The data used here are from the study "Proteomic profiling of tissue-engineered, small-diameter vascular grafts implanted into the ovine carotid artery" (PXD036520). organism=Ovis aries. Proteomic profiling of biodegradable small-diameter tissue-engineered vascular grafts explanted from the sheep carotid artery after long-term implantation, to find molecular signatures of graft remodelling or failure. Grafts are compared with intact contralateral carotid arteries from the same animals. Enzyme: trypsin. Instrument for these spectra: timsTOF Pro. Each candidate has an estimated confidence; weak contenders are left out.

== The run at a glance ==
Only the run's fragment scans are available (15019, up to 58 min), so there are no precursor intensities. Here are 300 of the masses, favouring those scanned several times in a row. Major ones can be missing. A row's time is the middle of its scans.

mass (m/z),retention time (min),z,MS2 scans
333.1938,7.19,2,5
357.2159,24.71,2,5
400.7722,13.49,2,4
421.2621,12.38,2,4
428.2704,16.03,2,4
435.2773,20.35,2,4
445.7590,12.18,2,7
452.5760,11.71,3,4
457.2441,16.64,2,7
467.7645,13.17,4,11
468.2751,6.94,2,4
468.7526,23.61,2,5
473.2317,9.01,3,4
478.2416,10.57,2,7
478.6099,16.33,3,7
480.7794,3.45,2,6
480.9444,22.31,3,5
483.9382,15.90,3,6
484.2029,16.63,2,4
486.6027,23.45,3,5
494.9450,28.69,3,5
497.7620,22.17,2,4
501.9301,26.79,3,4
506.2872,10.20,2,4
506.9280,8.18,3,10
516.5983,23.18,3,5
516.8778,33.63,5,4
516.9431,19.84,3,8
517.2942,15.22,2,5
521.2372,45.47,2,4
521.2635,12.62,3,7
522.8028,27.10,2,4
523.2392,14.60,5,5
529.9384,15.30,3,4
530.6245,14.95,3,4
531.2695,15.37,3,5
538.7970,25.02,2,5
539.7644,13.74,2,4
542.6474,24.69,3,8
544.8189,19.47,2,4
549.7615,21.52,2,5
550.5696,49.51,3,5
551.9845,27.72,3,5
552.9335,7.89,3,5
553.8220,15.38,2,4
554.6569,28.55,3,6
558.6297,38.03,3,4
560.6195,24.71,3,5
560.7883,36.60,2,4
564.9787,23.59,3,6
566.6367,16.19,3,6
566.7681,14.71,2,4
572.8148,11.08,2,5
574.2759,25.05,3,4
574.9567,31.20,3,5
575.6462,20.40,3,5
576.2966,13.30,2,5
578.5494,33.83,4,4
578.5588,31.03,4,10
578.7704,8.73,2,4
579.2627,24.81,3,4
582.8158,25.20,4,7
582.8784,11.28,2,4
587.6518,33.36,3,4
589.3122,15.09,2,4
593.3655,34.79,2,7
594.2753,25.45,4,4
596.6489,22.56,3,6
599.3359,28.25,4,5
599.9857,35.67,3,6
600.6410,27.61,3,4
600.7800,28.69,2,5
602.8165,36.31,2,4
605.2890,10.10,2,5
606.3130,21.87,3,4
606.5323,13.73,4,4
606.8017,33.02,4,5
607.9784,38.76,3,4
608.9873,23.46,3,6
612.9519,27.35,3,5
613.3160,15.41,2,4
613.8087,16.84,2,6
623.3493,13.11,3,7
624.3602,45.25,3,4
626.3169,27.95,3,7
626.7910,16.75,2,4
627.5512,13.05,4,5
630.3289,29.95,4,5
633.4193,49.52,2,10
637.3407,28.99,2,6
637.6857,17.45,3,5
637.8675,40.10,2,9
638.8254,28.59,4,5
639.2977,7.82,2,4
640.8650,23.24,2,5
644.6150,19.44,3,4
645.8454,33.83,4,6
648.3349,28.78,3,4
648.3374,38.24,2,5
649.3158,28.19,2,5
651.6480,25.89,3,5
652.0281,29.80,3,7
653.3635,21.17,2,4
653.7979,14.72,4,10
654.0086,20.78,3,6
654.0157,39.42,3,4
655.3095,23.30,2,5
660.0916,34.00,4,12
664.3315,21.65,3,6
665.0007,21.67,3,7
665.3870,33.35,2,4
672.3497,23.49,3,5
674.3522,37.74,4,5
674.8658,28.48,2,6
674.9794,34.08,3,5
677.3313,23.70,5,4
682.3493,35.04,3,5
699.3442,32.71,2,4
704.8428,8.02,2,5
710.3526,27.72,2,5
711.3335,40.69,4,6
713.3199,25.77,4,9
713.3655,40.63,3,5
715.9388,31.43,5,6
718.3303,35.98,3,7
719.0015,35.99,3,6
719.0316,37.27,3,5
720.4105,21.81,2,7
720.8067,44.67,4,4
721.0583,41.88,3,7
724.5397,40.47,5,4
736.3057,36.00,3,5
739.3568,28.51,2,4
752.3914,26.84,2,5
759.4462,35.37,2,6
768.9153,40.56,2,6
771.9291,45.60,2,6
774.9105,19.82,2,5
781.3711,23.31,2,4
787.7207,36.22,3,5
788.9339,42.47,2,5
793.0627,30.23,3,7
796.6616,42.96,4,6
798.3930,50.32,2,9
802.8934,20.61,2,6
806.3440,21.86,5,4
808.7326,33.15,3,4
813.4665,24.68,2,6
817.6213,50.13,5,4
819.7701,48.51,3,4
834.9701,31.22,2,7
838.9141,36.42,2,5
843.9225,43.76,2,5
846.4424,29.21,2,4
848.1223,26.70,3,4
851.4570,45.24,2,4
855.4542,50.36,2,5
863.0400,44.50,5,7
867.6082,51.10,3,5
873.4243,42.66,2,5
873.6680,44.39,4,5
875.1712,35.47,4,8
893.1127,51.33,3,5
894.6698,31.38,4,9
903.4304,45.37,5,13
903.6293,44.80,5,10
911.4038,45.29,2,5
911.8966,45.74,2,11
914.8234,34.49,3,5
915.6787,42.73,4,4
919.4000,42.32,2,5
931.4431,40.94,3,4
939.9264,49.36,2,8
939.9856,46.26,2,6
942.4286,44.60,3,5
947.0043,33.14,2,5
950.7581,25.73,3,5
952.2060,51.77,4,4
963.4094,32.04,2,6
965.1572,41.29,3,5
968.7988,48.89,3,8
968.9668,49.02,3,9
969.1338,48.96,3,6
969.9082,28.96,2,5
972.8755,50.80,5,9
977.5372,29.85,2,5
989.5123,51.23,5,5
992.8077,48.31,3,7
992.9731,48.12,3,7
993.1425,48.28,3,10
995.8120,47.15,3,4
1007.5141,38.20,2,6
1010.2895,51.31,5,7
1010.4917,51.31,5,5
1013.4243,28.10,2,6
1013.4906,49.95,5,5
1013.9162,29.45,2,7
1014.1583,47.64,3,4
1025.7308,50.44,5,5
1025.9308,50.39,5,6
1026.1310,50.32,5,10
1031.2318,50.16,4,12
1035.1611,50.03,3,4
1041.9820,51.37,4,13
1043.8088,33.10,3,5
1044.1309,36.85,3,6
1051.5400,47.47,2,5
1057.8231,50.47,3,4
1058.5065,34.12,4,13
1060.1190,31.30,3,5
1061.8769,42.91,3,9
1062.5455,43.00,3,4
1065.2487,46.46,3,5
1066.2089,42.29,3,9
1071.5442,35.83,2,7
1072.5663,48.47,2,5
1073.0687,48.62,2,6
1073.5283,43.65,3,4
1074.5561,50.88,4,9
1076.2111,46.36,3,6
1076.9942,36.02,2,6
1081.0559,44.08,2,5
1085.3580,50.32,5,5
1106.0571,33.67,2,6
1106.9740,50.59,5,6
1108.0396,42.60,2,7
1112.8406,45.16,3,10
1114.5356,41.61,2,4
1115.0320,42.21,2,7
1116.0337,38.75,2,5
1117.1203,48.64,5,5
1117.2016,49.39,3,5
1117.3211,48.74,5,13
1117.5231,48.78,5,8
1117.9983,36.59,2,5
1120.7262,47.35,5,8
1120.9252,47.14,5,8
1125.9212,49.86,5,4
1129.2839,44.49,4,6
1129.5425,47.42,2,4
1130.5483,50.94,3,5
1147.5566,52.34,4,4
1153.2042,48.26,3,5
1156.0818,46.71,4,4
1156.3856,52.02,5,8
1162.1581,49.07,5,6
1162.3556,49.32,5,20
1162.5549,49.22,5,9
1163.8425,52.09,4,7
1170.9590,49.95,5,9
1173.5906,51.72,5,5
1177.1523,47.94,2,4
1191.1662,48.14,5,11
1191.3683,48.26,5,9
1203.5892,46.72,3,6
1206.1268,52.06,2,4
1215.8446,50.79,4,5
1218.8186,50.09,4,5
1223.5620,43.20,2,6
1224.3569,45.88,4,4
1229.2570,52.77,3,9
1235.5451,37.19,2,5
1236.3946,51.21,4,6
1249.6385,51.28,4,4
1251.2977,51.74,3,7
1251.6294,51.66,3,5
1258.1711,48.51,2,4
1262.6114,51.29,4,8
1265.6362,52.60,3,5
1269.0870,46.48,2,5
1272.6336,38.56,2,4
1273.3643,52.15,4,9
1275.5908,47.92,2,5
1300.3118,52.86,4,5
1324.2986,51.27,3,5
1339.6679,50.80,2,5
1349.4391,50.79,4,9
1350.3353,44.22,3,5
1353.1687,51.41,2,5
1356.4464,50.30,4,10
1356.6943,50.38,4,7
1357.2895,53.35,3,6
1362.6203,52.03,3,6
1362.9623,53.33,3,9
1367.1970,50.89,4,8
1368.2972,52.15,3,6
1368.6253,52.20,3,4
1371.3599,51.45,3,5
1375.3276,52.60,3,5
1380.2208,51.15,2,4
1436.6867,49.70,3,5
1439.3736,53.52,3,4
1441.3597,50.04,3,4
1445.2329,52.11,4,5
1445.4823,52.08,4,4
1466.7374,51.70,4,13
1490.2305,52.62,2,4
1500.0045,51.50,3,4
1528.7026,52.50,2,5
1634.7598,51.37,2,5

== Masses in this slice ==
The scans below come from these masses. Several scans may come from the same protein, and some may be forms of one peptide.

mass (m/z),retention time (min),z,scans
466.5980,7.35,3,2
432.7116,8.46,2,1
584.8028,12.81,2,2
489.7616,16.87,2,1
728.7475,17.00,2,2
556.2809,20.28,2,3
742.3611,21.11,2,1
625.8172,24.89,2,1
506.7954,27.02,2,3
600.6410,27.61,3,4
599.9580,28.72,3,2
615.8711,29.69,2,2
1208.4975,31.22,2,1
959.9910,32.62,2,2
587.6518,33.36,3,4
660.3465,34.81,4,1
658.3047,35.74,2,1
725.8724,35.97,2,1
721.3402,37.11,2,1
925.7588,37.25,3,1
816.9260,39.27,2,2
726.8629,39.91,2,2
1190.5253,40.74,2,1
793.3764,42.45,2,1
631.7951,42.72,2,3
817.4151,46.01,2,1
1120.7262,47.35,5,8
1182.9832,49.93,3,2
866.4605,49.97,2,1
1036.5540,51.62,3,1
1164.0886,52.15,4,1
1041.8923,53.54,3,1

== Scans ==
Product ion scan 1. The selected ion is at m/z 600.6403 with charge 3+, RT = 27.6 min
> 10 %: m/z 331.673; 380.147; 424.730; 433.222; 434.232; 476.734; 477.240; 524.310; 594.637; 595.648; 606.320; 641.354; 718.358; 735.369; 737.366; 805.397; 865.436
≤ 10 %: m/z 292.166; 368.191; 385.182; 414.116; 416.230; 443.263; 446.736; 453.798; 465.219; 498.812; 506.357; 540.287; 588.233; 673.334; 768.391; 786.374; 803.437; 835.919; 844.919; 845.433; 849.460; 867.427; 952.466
Possible peptides: {"LGGKDYTLSPEDYTLK": "high"}
Source protein: Cathepsin D (CTSD, A0AC11BC28)
Fragment annotation: y7 2+ (433.222), y7 (865.436), y8 2+ isotope (477.240), y8 2+ (476.734), b8 2+ (424.730), b7 (735.369), p-H2O 3+ (594.637), y4 (524.310), int DYT (380.147), y8 (952.466), y6 (768.391), b7 2+ (368.191)

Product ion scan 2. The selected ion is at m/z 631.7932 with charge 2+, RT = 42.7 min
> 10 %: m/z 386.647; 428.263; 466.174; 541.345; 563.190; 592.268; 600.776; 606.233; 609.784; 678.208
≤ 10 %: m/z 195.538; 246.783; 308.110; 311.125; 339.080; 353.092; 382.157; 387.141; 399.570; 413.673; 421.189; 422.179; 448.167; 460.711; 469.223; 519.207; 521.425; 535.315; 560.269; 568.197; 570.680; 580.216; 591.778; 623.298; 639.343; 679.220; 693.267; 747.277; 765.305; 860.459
Possible peptides: {"RGC(cam)VSSPC(cam)SPR": "low"}
Source protein: Uncharacterized protein (A0AC11E0K2), if the peptide is right
Fragment annotation: b5 (560.269)

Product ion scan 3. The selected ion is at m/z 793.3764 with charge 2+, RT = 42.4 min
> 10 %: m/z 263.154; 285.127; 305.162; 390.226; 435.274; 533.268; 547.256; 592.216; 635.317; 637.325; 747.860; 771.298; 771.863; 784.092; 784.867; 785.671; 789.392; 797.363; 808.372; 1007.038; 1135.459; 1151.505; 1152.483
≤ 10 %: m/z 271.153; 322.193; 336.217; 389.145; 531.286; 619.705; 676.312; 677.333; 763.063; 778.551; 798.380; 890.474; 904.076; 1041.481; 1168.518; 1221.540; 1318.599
Possible peptides: {"(carb)-ARFEELC(cam)SDLFR": "high"}
Source protein: Heat shock 70 kDa protein (HSP70, A0A5A4U680)
Fragment annotation: p-NH3 2+ (784.867), y3 (435.274), y9-NH3 (1151.505), y6 (797.363), y4-NH3 (533.268), y5 (637.325), b6 (789.392), a3 (390.226), b4 (547.256), y2-NH3 (305.162), y9 (1168.518), b2 (271.153), b5 (676.312), y2 (322.193)

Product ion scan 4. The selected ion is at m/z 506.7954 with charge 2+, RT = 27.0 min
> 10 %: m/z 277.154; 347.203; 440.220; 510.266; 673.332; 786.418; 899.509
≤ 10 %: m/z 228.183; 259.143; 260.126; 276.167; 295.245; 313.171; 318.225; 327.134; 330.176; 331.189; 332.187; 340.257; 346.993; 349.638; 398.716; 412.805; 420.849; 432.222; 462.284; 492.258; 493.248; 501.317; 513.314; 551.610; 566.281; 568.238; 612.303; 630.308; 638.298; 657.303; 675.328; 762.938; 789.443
Possible peptides: {"LLIYYATR": "very high"}
Source protein: Ig-like domain-containing protein (JEQ12_013894, A0A836A9I6)
Fragment annotation: y5 (673.332), y6 (786.418), y4 (510.266), y7 (899.509), int IYY (440.220), int IY (277.154), y3 (347.203), y3-NH3 (330.176), b3 (340.257), y4-NH3 (493.248), y2-NH3 (259.143), y2 (276.167), y4-H2O (492.258), int YY (327.134)

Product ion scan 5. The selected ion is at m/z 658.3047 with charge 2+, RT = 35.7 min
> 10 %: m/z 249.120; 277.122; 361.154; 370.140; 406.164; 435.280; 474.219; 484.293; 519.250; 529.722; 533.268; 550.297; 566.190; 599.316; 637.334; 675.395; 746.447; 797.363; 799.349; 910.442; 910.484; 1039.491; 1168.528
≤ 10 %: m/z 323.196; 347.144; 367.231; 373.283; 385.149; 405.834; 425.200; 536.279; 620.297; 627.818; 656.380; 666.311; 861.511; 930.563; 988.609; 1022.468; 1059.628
Against scan 3, this peptide measures about 270.14 Da lighter. Recurring here: that scan's y3, y5, y6 and y9. Shifted by that mass: that scan's b5 to 406.164 (b3 here), b6 to 519.250 (b4 here).
Possible peptides: {"FEELC(cam)SDLFR": "very high"}
Source protein: Heat shock 70 kDa protein (HSP70, A0A5A4U680)
Fragment annotation: y6 (797.363), y8 (1039.491), y5 (637.334), y3 (435.280), b2 (277.122), b4 (519.250), y7 (910.442), a2 (249.120), y9 (1168.528), b3 (406.164), y4 (550.297), y4-NH3 (533.268), int LC(cam)S (361.154), y5-NH3 (620.297), y8-NH3 (1022.468)

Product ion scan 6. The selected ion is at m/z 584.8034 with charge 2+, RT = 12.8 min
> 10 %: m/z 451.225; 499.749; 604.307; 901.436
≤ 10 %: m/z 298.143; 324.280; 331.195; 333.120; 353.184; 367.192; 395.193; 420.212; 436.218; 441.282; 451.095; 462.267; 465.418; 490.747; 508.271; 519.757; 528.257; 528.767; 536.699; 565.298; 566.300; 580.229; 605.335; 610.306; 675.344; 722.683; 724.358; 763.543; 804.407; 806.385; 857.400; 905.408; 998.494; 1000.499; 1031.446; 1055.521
Possible peptides: {"LGPPEAPSSTGR": "very high"}
Source protein: Zyxin (ZYX, A0AC11AQT0)
Fragment annotation: y10 2+ (499.749), y9 2+ (451.225), y6 (604.307), y9 (901.436), y7 (675.344), y11 2+ (528.257), int PPEA (395.193), b6 (565.298), y10 (998.494), y11 (1055.521), y10-H2O 2+ (490.747)

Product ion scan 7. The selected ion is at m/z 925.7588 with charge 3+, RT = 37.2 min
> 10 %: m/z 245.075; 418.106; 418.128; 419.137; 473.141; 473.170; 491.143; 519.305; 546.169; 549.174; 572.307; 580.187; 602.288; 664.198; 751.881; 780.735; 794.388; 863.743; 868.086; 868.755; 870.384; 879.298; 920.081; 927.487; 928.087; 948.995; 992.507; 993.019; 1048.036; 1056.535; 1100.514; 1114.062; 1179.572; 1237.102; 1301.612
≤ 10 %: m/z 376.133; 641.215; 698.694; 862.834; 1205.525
Possible peptides: {"(ac)-MEDMDQSPLVSSSSDSPPRPQPAFK": "high"}
Source protein: Reticulon 4 (RTN4, A0AC11ALH1)
Fragment annotation: b3 (418.128), y18 2+ (948.995), y21 2+ (1114.062), y19 2+ (992.507), y20-NH3 2+ (1048.036), p-NH3 3+ (920.081), b4 (549.174), b7 (879.298), y24 2+ (1301.612), y9 2+ (519.305), y15 2+ (794.388), y20 2+ (1056.535), y22 2+ (1179.572), y23 2+ (1237.102), b5 (664.198), int EDMD (491.143)

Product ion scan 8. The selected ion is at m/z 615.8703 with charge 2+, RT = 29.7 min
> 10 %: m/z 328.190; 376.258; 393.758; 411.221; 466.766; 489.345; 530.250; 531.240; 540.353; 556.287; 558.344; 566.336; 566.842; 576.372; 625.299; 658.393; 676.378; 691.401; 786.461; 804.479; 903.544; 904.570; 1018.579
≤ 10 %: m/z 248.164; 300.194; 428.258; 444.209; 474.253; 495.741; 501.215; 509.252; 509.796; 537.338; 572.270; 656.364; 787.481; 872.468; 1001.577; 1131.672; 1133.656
Possible peptides: {"VLDVLDSIKTK": "very high"}
Source protein: Carbonic anhydrase 2 (CA2, P00922)
Fragment annotation: y9 (1018.579), b3 (328.190), y3 (376.258), y6 (691.401), y7 (804.479), y5 (576.372), y8 (903.544), y4 (489.345), y10 2+ isotope (566.842), y10 2+ (566.336), y7-H2O (786.461), y2 (248.164), a3 (300.194), y10 (1131.672), y9 2+ (509.796)

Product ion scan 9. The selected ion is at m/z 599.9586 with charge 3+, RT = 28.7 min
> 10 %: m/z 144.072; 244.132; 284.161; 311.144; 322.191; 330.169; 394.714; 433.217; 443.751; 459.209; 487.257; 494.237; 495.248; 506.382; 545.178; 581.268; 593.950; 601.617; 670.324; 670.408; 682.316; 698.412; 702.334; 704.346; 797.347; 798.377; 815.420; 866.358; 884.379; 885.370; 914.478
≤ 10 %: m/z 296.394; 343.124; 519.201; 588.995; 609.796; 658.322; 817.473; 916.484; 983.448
Possible peptides: {"TDLEKDIVSDTSGDFR": "very high"}
Source protein: Annexin A2 (ANXA2, A2SW69)
Fragment annotation: y5 (581.268), b7 (815.420), y6 (682.316), b6 (702.334), y2 (322.191), y8 (884.379), y4 (494.237), y7 (797.347), b8 (914.478), b3 (330.169), int KD (244.132), b4 (459.209), y12 2+ (670.324), b7-NH3 (798.377), y8-H2O (866.358), p-H2O 3+ (593.950), y9 (983.448)

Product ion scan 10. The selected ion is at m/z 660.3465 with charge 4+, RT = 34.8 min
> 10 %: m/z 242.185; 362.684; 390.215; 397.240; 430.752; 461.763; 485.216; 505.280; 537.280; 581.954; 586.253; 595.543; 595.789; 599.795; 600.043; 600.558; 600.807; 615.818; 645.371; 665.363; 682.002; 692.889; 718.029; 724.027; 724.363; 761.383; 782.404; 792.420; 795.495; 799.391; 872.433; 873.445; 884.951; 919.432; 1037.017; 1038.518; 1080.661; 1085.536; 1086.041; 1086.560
Possible peptides: {"LGPPEAPSSTGRGSPQPPSVTYAQQK selected as M+1": "low"}
Source protein: Zyxin (ZYX, A0AC11AQT0), if the peptide is right
Fragment annotation: y20 2+ (1037.017), b13-NH3 2+ (595.789)

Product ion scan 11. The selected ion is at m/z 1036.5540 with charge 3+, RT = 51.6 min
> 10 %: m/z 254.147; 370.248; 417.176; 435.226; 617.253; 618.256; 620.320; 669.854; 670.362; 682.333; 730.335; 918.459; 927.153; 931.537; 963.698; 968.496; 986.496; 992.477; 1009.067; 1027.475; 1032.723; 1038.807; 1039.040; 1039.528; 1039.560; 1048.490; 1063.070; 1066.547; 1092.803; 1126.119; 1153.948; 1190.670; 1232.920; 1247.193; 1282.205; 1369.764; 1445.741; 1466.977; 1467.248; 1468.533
Possible peptides: {"(pyro)-QTFGEAIKQPGVVFIAAKFDGILGMAYPR": "high"}
Source protein: Cathepsin D (CTSD, A0AC11BC28)
Fragment annotation: b28 2+ (1467.248), b7 (730.335), b6 (617.253), b13 2+ isotope (670.362), int PGV (254.147), b4 (417.176), b9 (986.496), b9-H2O (968.496), b12 2+ (620.320), b13 2+ (669.854)

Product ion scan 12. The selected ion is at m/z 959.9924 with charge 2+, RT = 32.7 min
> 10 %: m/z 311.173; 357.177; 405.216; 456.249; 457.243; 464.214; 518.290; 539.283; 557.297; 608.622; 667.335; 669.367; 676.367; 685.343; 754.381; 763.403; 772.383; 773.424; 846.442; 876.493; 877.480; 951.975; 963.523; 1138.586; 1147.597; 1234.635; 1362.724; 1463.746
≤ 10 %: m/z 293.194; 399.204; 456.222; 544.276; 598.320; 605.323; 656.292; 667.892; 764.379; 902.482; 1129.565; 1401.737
Possible peptides: {"DIQVTQSPSSLSASLTER": "very high"}
Source protein: Ig-like domain-containing protein (JEQ12_013894, A0A836A9I6)
Fragment annotation: y11 (1147.597), b3 (357.177), b4 (456.249), b7 (772.383), y12 (1234.635), b5 (557.297), y4 (518.290), y7 (763.403), b5-H2O (539.283), y14 (1463.746), int QVTQ (457.243), b7-H2O (754.381), y8 (876.493), b6 (685.343), y9 (963.523), b6-H2O (667.335), y3 (405.216), b11-H2O (1138.586), y6 (676.367), y17 2+ (902.482), y11-H2O (1129.565), y5 (605.323)

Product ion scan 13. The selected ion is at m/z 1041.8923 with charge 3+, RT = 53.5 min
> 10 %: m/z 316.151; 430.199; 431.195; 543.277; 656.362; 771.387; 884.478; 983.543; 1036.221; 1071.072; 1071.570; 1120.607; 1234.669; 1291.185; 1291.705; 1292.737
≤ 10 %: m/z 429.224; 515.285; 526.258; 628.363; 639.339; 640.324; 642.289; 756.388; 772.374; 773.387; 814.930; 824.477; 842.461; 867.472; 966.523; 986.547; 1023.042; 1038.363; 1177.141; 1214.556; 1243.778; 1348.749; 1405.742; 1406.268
Possible peptides: {"NLSDLIDLVPSLC(cam)EDLLSSVDQPLKIAR": "high"}
Source protein: F-actin-capping protein subunit beta (JEQ12_010171, A0A836D7J4)
Fragment annotation: y19 2+ isotope (1071.570), y19 2+ (1071.072), b5 (543.277), y22 2+ (1234.669), b9 (983.543), b6 (656.362), y20 2+ (1120.607), b7 (771.387), y23 2+ (1291.185), b8 (884.478), b4 (430.199), p-NH3 3+ (1036.221), int LSD (316.151), b5-NH3 (526.258), b6-NH3 (639.339), y21 2+ (1177.141), b9-NH3 (966.523), a5 (515.285), a6 (628.363), y15 2+ (842.461)

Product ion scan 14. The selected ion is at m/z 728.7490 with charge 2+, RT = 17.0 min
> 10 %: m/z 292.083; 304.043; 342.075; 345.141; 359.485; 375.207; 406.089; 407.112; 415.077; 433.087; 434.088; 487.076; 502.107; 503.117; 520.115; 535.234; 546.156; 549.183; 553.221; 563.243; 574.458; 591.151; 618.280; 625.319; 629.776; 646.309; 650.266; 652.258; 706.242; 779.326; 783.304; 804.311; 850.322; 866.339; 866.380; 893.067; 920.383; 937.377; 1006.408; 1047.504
Possible peptides: {"C(pyrocam)C(cam)ESASEDC(cam)MPK": "high"}
Source protein: GC vitamin D binding protein (GC, A0AC11ANI3)
Fragment annotation: y7 (866.339), b2 (304.043), y5 (650.266), b4-H2O (502.107), y8 (937.377), b4 (520.115), y4 (535.234), y3 (375.207), b3 (433.087), b5 (591.151), y9-H2O (1006.408), b3-H2O (415.077)

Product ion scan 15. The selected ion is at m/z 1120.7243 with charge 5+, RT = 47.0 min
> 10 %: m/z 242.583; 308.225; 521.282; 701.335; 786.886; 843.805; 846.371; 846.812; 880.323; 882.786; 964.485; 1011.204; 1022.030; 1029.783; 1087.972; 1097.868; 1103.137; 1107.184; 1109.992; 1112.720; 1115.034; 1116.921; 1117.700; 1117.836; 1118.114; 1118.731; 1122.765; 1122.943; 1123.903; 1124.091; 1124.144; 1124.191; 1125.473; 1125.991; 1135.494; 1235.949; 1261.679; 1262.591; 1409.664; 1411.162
Possible peptides: not identified

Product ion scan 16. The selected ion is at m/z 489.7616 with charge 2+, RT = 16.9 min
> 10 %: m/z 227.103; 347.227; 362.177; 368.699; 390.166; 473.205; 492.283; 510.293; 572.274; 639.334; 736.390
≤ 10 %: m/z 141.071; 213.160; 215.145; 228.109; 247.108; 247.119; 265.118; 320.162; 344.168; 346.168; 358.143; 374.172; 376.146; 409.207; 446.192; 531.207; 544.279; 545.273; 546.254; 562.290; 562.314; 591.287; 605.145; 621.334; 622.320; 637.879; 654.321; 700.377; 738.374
Possible peptides: {"ELPEYTVK": "very high"}
Source protein: GC vitamin D binding protein (GC, A0AC11ANI3)
Fragment annotation: y6 (736.390), y4 (510.293), y5 (639.334), y6 2+ (368.699), int PEY (390.166), y3 (347.227), int PE (227.103), y4-H2O (492.283), y5-H2O (621.334), y5-NH3 (622.320), int YT (265.118), int YT-H2O (247.108)

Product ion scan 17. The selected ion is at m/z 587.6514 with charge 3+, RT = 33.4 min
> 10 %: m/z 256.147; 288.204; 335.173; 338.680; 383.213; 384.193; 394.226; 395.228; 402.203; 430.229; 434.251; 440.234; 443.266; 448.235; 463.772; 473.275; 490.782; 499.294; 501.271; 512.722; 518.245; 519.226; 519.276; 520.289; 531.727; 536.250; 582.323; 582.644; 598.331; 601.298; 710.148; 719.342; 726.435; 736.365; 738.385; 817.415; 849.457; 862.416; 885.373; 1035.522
Possible peptides: {"KGTDVPKWISIMTER": "very high"}
Source protein: Annexin A2 (ANXA2, A2SW69)
Fragment annotation: y6 (736.365), y7 (849.457), y8 (1035.522), y4 (536.250), b4 (402.203), b8-NH3 2+ (448.235), b4-H2O (384.193), y6-NH3 (719.342), b5 (501.271), a5 (473.275), y9 2+ (582.323), y4-H2O (518.245), b6 (598.331), y4-NH3 (519.226)

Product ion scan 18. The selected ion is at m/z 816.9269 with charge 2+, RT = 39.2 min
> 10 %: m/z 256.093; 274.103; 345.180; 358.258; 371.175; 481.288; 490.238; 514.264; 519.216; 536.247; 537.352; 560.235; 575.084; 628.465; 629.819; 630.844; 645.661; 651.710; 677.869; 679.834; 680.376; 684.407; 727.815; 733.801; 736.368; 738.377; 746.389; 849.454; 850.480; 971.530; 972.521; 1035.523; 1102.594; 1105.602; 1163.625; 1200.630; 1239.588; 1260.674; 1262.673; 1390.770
Relative to scan 17, the neutral mass is about 128.09 Da lighter. The peaks in common include that scan's y4, y6, y7 and y8. Moved by the same mass: scan 17's b4 to 274.103 (b3 here).
Possible peptides: {"GTDVPKWISIMTER": "very high"}
Source protein: Annexin A2 (ANXA2, A2SW69)
Fragment annotation: y10 2+ (630.844), y10 (1260.674), y8 (1035.523), b3 (274.103), y7 (849.454), b3-H2O (256.093), y6 (736.368), y4-NH3 (519.216), y11 2+ (680.376), y9 (1163.625), y4 (536.247)

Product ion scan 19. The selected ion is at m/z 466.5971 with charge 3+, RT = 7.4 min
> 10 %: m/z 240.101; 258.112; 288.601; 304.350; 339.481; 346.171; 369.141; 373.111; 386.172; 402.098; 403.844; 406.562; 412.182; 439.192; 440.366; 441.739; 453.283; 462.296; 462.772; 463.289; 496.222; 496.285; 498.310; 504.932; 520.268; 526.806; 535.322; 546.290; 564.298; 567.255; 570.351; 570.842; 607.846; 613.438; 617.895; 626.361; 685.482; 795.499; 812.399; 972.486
Possible peptides: {"(ac)-SQAGAQEAPIKKK": "high"}
Source protein: Musculoskeletal, embryonic nuclear protein 1 (MUSTN1, A0AC11CIZ8)
Fragment annotation: y5 (613.438), y11 2+ (570.842), y10 2+ (535.322), b6-H2O (567.255), y12-NH3 2+ (626.361), b5-H2O (439.192), y7-H2O (795.499), b4-NH3 (369.141), y8-NH3 2+ (462.772), b2-H2O (240.101), y8-H2O 2+ (462.296), b4 (386.172), b2 (258.112), y10-NH3 2+ (526.806)

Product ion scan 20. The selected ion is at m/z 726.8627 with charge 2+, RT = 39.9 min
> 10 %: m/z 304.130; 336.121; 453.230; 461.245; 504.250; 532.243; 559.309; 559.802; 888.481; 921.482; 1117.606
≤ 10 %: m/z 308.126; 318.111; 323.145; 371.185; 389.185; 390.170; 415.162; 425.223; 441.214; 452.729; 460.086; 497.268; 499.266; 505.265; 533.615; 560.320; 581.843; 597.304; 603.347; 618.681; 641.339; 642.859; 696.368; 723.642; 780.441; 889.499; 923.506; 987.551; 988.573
Possible peptides: {"N(deam)GYPVPQVTWYK": "moderate"}
Source protein: Melanoma cell adhesion molecule (MCAM, A0AC11BSL7), if the peptide is right
Fragment annotation: y7 (921.482), y7 2+ (461.245), b5 (532.243), y9 (1117.606), y9 2+ (559.309), a5 (504.250), b3 (336.121), y4 (597.304), a3 (308.126), b4-H2O (415.162), y5 (696.368), y7-NH3 2+ (452.729), b3-H2O (318.111)

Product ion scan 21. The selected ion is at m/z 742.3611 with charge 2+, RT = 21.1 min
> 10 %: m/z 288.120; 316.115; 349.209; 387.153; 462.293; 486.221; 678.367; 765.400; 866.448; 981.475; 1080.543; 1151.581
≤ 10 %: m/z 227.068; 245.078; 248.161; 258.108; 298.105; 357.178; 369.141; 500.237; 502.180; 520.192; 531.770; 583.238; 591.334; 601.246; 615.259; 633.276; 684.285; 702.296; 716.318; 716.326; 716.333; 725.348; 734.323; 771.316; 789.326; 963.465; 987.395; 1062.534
Possible peptides: unassigned

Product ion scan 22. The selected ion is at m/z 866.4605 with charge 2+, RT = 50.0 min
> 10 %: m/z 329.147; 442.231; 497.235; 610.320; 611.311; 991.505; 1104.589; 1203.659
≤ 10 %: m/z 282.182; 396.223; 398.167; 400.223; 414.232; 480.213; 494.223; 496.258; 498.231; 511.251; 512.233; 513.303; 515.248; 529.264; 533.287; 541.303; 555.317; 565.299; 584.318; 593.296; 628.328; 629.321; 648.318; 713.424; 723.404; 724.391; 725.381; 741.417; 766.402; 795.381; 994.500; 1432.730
Possible peptides: {"ISVNN(deam)VLPVFDNLMR": "high", "ISVN(deam)NVLPVFDNLMR": "very low"}
Localization is not certain.
Source protein: Cathepsin D (CTSD, A0AC11BC28)
Fragment annotation (best match): y8 (991.505), y9 (1104.589), int VNN(deam) (329.147), b6-H2O (610.320), b6-NH3 (611.311), y10 (1203.659), int NN(deam)VL (442.231), b7-NH3 (724.391), b6 (628.328), b7-H2O (723.404), b5-NH3 (512.233), y13 2+ (766.402), y4 (533.287), y12 (1432.730), y5 (648.318), b4 (414.232), b3-H2O (282.182), b7 (741.417), b5 (529.264), a7 (713.424), y6 (795.381), b4-H2O (396.223), y8 2+ (496.258), b5-H2O (511.251)

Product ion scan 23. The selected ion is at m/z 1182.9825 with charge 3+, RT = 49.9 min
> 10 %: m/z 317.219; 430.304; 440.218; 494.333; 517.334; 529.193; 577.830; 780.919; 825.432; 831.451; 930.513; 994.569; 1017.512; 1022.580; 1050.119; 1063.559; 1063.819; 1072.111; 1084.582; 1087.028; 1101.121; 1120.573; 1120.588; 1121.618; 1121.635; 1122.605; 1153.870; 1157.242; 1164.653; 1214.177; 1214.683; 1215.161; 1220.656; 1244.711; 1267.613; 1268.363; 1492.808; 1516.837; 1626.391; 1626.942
Possible peptides: {"LIAPVAGEEGAIPNNKITVVGVGQVGMAC(cam)AISILGK": "high"}
Source protein: L-lactate dehydrogenase (JEQ12_014878, A0A6P7DY93)
Fragment annotation: b12 (1121.618), b25 2+ isotope (1214.683), y11 (1120.588), y19 2+ (930.513), y4 (430.304), b22 2+ (1072.111), y10 (1063.559), b24 2+ (1164.653), b25 2+ (1214.177), y3 (317.219), y16 2+ (780.919), b21 2+ (1022.580), y5 (517.334), b5 (494.333)

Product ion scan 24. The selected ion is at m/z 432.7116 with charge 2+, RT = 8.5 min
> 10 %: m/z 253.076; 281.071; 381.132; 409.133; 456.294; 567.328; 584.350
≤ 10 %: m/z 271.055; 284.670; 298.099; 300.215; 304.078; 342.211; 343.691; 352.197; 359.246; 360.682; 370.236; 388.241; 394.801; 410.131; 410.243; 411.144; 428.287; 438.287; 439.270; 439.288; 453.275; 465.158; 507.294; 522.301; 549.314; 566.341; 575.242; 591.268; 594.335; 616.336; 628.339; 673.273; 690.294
Possible peptides: {"C(pyrocam)HQPLAR": "moderate"}
Source protein: Zyxin (ZYX, A0AC11AQT0), if the peptide is right
Fragment annotation: y4 (456.294), b3 (409.133), y5 (584.350), b2 (281.071), y5-NH3 (567.328), a2 (253.076), a3 (381.132), y4-NH3 (439.270), y3 (359.246), y4-H2O (438.287), b6 (690.294), y3-NH3 (342.211), b6-NH3 (673.273), int QPLA (410.243)

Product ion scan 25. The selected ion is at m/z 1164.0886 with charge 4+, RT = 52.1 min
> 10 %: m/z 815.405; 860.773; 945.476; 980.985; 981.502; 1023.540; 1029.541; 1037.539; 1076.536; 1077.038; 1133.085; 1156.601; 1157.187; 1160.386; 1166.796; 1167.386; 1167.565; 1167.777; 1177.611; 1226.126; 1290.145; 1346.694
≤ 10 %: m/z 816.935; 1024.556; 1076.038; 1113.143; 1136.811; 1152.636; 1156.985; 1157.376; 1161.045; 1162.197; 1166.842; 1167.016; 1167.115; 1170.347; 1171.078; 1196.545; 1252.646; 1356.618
Possible peptides: none found

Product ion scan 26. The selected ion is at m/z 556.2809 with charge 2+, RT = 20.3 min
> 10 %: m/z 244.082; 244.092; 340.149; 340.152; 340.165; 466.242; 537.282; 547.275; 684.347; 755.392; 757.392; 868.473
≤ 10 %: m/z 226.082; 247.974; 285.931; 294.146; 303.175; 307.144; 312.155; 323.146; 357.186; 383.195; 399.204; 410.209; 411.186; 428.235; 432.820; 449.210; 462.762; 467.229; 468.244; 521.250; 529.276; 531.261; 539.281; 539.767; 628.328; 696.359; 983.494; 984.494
Possible peptides: {"QDIAFAYQR": "very high"}
Source protein: Annexin A2 (ANXA2, A2SW69)
Fragment annotation: y6 (755.392), y5 (684.347), y4 (537.282), y3 (466.242), y7 (868.473), p-H2O 2+ (547.275), b3-NH3 (340.149), b2 (244.092), y2 (303.175), b4-H2O (410.209), b4-NH3 (411.186), y8 isotope (984.494), y8 (983.494), b2-H2O (226.082), y3-NH3 (449.210)

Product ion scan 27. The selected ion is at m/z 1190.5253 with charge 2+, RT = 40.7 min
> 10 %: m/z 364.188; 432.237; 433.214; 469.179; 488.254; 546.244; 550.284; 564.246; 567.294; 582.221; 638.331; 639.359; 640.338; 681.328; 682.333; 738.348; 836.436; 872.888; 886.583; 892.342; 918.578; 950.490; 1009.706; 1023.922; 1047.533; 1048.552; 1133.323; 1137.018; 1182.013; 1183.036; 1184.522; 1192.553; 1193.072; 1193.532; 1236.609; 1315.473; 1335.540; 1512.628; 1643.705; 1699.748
Possible peptides: {"SYLSMVGSC(cam)C(cam)TSPNPTAC(cam)FLK": "high"}
Source protein: GC vitamin D binding protein (GC, A0AC11ANI3)
Fragment annotation: y9 (1047.533), y5 (638.331), p-NH3 2+ (1182.013), y15 (1699.748), y7 (836.436), y4 (567.294), b3 (364.188), b5-H2O (564.246), b6 (681.328), b7 (738.348), y8 (950.490), b4-H2O (433.214)

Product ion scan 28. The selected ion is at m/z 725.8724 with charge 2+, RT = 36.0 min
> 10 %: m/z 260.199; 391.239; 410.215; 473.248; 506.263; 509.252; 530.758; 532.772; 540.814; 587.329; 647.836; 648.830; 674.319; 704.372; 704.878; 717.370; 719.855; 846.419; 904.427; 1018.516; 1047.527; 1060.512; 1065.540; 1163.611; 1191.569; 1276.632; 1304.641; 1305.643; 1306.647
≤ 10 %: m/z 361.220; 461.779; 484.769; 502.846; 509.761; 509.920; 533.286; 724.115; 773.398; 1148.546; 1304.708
Possible peptides: {"(carb)-IMVSRSEVDMLK": "high"}
Source protein: Annexin A2 (ANXA2, A2SW69)
Fragment annotation: b9 (1060.512), b10 (1191.569), y3 (391.239), y4 (506.263), y9 2+ (532.772), y11 2+ (647.836), b11 2nd isotope (1306.647), y11-H2O (1276.632), y2 (260.199), y10 (1163.611), b11 isotope (1305.643), b11 (1304.641), b6 (717.370), b7 (846.419), b8 2+ (473.248), y5-H2O (587.329), b9 2+ (530.758), y9-NH3 (1047.527)

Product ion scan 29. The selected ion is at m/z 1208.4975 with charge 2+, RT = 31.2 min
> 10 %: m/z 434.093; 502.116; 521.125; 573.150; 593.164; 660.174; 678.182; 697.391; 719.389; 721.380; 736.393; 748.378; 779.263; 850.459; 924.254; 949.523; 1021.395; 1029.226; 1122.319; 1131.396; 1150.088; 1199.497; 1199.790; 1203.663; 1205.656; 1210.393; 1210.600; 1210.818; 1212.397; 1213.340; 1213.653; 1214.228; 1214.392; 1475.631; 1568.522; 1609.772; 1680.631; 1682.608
Possible peptides: {"C(pyrocam)C(cam)ESASEDC(cam)MPKELPEYTVK": "low"}
Source protein: GC vitamin D binding protein (GC, A0AC11ANI3), if the peptide is right
Fragment annotation: b5-H2O (573.150), y6 (736.393), y10 (1203.663), b4-H2O (502.116), b6 (678.182), y13 (1609.772), b6-H2O (660.174), p-H2O 2+ (1199.497), b10 (1213.340), b14 (1680.631)

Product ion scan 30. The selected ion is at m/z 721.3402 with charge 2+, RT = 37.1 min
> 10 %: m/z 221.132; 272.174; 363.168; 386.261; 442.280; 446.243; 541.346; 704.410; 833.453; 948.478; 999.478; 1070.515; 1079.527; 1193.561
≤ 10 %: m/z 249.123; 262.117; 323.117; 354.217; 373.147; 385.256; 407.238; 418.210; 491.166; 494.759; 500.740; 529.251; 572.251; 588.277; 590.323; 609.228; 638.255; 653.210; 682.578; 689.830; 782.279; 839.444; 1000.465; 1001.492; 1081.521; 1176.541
Possible peptides: {"TFNMDEYVGLPR": "very high"}
Source protein: Glucosamine-6-phosphate isomerase (JEQ12_016907, A0A836AD51)
Fragment annotation: y4 (442.280), y8 (948.478), y10 (1193.561), y6 (704.410), y5 (541.346), y7 (833.453), y9 (1079.527), b3 (363.168), y2 (272.174), a2 (221.132), b2 (249.123), y10-NH3 (1176.541), int FN (262.117), y10-H2O 2+ (588.277), b5 (609.228), y3 (385.256)

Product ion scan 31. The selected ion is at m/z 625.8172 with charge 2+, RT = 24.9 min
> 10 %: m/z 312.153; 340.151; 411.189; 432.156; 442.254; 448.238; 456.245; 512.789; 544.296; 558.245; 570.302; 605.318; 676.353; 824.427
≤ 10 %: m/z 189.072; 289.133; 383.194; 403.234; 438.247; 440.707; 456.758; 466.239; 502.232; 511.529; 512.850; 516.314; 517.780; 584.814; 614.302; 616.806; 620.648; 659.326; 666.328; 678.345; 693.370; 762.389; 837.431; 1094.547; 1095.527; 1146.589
Possible peptides: {"(pyro)-QDIAFAYQRR": "very high"}
Source protein: Annexin A2 (ANXA2, A2SW69)
Fragment annotation: y8 2+ (512.789), y5-NH3 (676.353), y4-NH3 (605.318), b3 (340.151), y7 2+ (456.245), b4 (411.189), a3 (312.153), y3-NH3 (442.254), y9 2+ (570.302), b5 (558.245), y5 (693.370), p-H2O 2+ (616.806), int IAFA (403.234), a4 (383.194)

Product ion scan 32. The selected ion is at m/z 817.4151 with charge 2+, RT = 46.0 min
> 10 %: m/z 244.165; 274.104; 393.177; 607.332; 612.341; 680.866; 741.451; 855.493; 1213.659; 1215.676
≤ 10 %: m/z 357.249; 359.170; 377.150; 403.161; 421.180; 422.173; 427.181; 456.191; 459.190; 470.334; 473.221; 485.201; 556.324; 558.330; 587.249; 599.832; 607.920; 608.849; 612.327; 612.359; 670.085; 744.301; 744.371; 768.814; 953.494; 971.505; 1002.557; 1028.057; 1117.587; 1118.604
Possible peptides: {"SADFPNFNPSSLLPK": "very high"}
Source protein: a variant or close relative of Carbonic anhydrase 2 (CA2, P00922)
Fragment annotation: y11 2+ (607.332), y11 (1213.659), b3 (274.104), y7 (741.451), y12 2+ (680.866), y8 (855.493), y2 (244.165), y3 (357.249), y9 (1002.557), int FPN (359.170), b4-H2O (403.161), y4 (470.334)

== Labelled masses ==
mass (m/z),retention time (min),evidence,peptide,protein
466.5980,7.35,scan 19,(ac)-SQAGAQEAPIKKK,MUSTN1
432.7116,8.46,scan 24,C(pyrocam)HQPLAR (uncertain),"ZYX, if the peptide is right"
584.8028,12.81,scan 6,LGPPEAPSSTGR,ZYX
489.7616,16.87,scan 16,ELPEYTVK,GC vitamin D binding protein (A0AC11ANI3)
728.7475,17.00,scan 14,C(pyrocam)C(cam)ESASEDC(cam)MPK,GC vitamin D binding protein (A0AC11ANI3)
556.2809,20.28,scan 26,QDIAFAYQR,ANXA2
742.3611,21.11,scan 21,not assigned,-
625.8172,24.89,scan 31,(pyro)-QDIAFAYQRR,ANXA2
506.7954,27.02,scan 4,LLIYYATR,Ig-like domain-containing protein (A0A836A9I6)
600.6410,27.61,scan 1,LGGKDYTLSPEDYTLK,CTSD
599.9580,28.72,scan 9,TDLEKDIVSDTSGDFR,ANXA2
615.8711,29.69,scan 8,VLDVLDSIKTK,CA2
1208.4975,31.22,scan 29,C(pyrocam)C(cam)ESASEDC(cam)MPKELPEYTVK (only a guess),"GC vitamin D binding protein (A0AC11ANI3), if the peptide is right"
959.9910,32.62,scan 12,DIQVTQSPSSLSASLTER,Ig-like domain-containing protein (A0A836A9I6)
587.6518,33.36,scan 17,KGTDVPKWISIMTER,ANXA2
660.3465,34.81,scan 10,LGPPEAPSSTGRGSPQPPSVTYAQQK selected as M+1 (only a guess),"ZYX, if the peptide is right"
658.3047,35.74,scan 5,FEELC(cam)SDLFR,HSP70
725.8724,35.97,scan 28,(carb)-IMVSRSEVDMLK,ANXA2
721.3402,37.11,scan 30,TFNMDEYVGLPR,Glucosamine-6-phosphate isomerase (A0A836AD51)
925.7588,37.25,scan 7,(ac)-MEDMDQSPLVSSSSDSPPRPQPAFK,RTN4
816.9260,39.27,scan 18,GTDVPKWISIMTER,ANXA2
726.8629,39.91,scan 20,N(deam)GYPVPQVTWYK (uncertain),"MCAM, if the peptide is right"
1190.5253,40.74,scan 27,SYLSMVGSC(cam)C(cam)TSPNPTAC(cam)FLK,GC vitamin D binding protein (A0AC11ANI3)
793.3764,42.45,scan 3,(carb)-ARFEELC(cam)SDLFR,HSP70
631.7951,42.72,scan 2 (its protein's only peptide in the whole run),RGC(cam)VSSPC(cam)SPR (uncertain),"Uncharacterized protein (A0AC11E0K2), if the peptide is right (rests on one peptide)"
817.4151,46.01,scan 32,SADFPNFNPSSLLPK,a variant or close relative of CA2
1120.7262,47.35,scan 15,not assigned,-
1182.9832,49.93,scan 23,LIAPVAGEEGAIPNNKITVVGVGQVGMAC(cam)AISILGK,L-lactate dehydrogenase (A0A6P7DY93)
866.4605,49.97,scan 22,ISVNN(deam)VLPVFDNLMR (site uncertain),CTSD
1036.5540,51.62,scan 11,(pyro)-QTFGEAIKQPGVVFIAAKFDGILGMAYPR,CTSD
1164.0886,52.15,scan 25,not assigned,-
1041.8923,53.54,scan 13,NLSDLIDLVPSLC(cam)EDLLSSVDQPLKIAR,F-actin-capping protein subunit beta (A0A836D7J4)

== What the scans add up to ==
- Scans 1, 11 and 22: 3 peptides of Cathepsin D (CTSD, A0AC11BC28). These scans cover residues 232-275 and 397-412 of its 467 residues.
- Scans 3 and 5: 2 peptides of Heat shock 70 kDa protein (HSP70, A0A5A4U680). These scans cover residues 300-311 of its 641 residues.
- Scans 4 and 12: 2 peptides of Ig-like domain-containing protein (JEQ12_013894, A0A836A9I6). These scans cover residues 183-200 and 228-235 of its 285 residues.
- Scans 8 and 32: 2 peptides of Carbonic anhydrase 2 (CA2, P00922) or of its close relatives.
- Scans 9, 17, 18, 26, 28 and 31: 6 peptides of Annexin A2 (ANXA2, A2SW69). These scans cover residues 69-78, 153-168, 206-220 and 291-302 of its 339 residues.
- Scans 14, 16 and 27: 3 peptides of GC vitamin D binding protein (GC, A0AC11ANI3). These scans cover residues 181-201 and 265-284 of its 475 residues. Scan 29 may belong here too.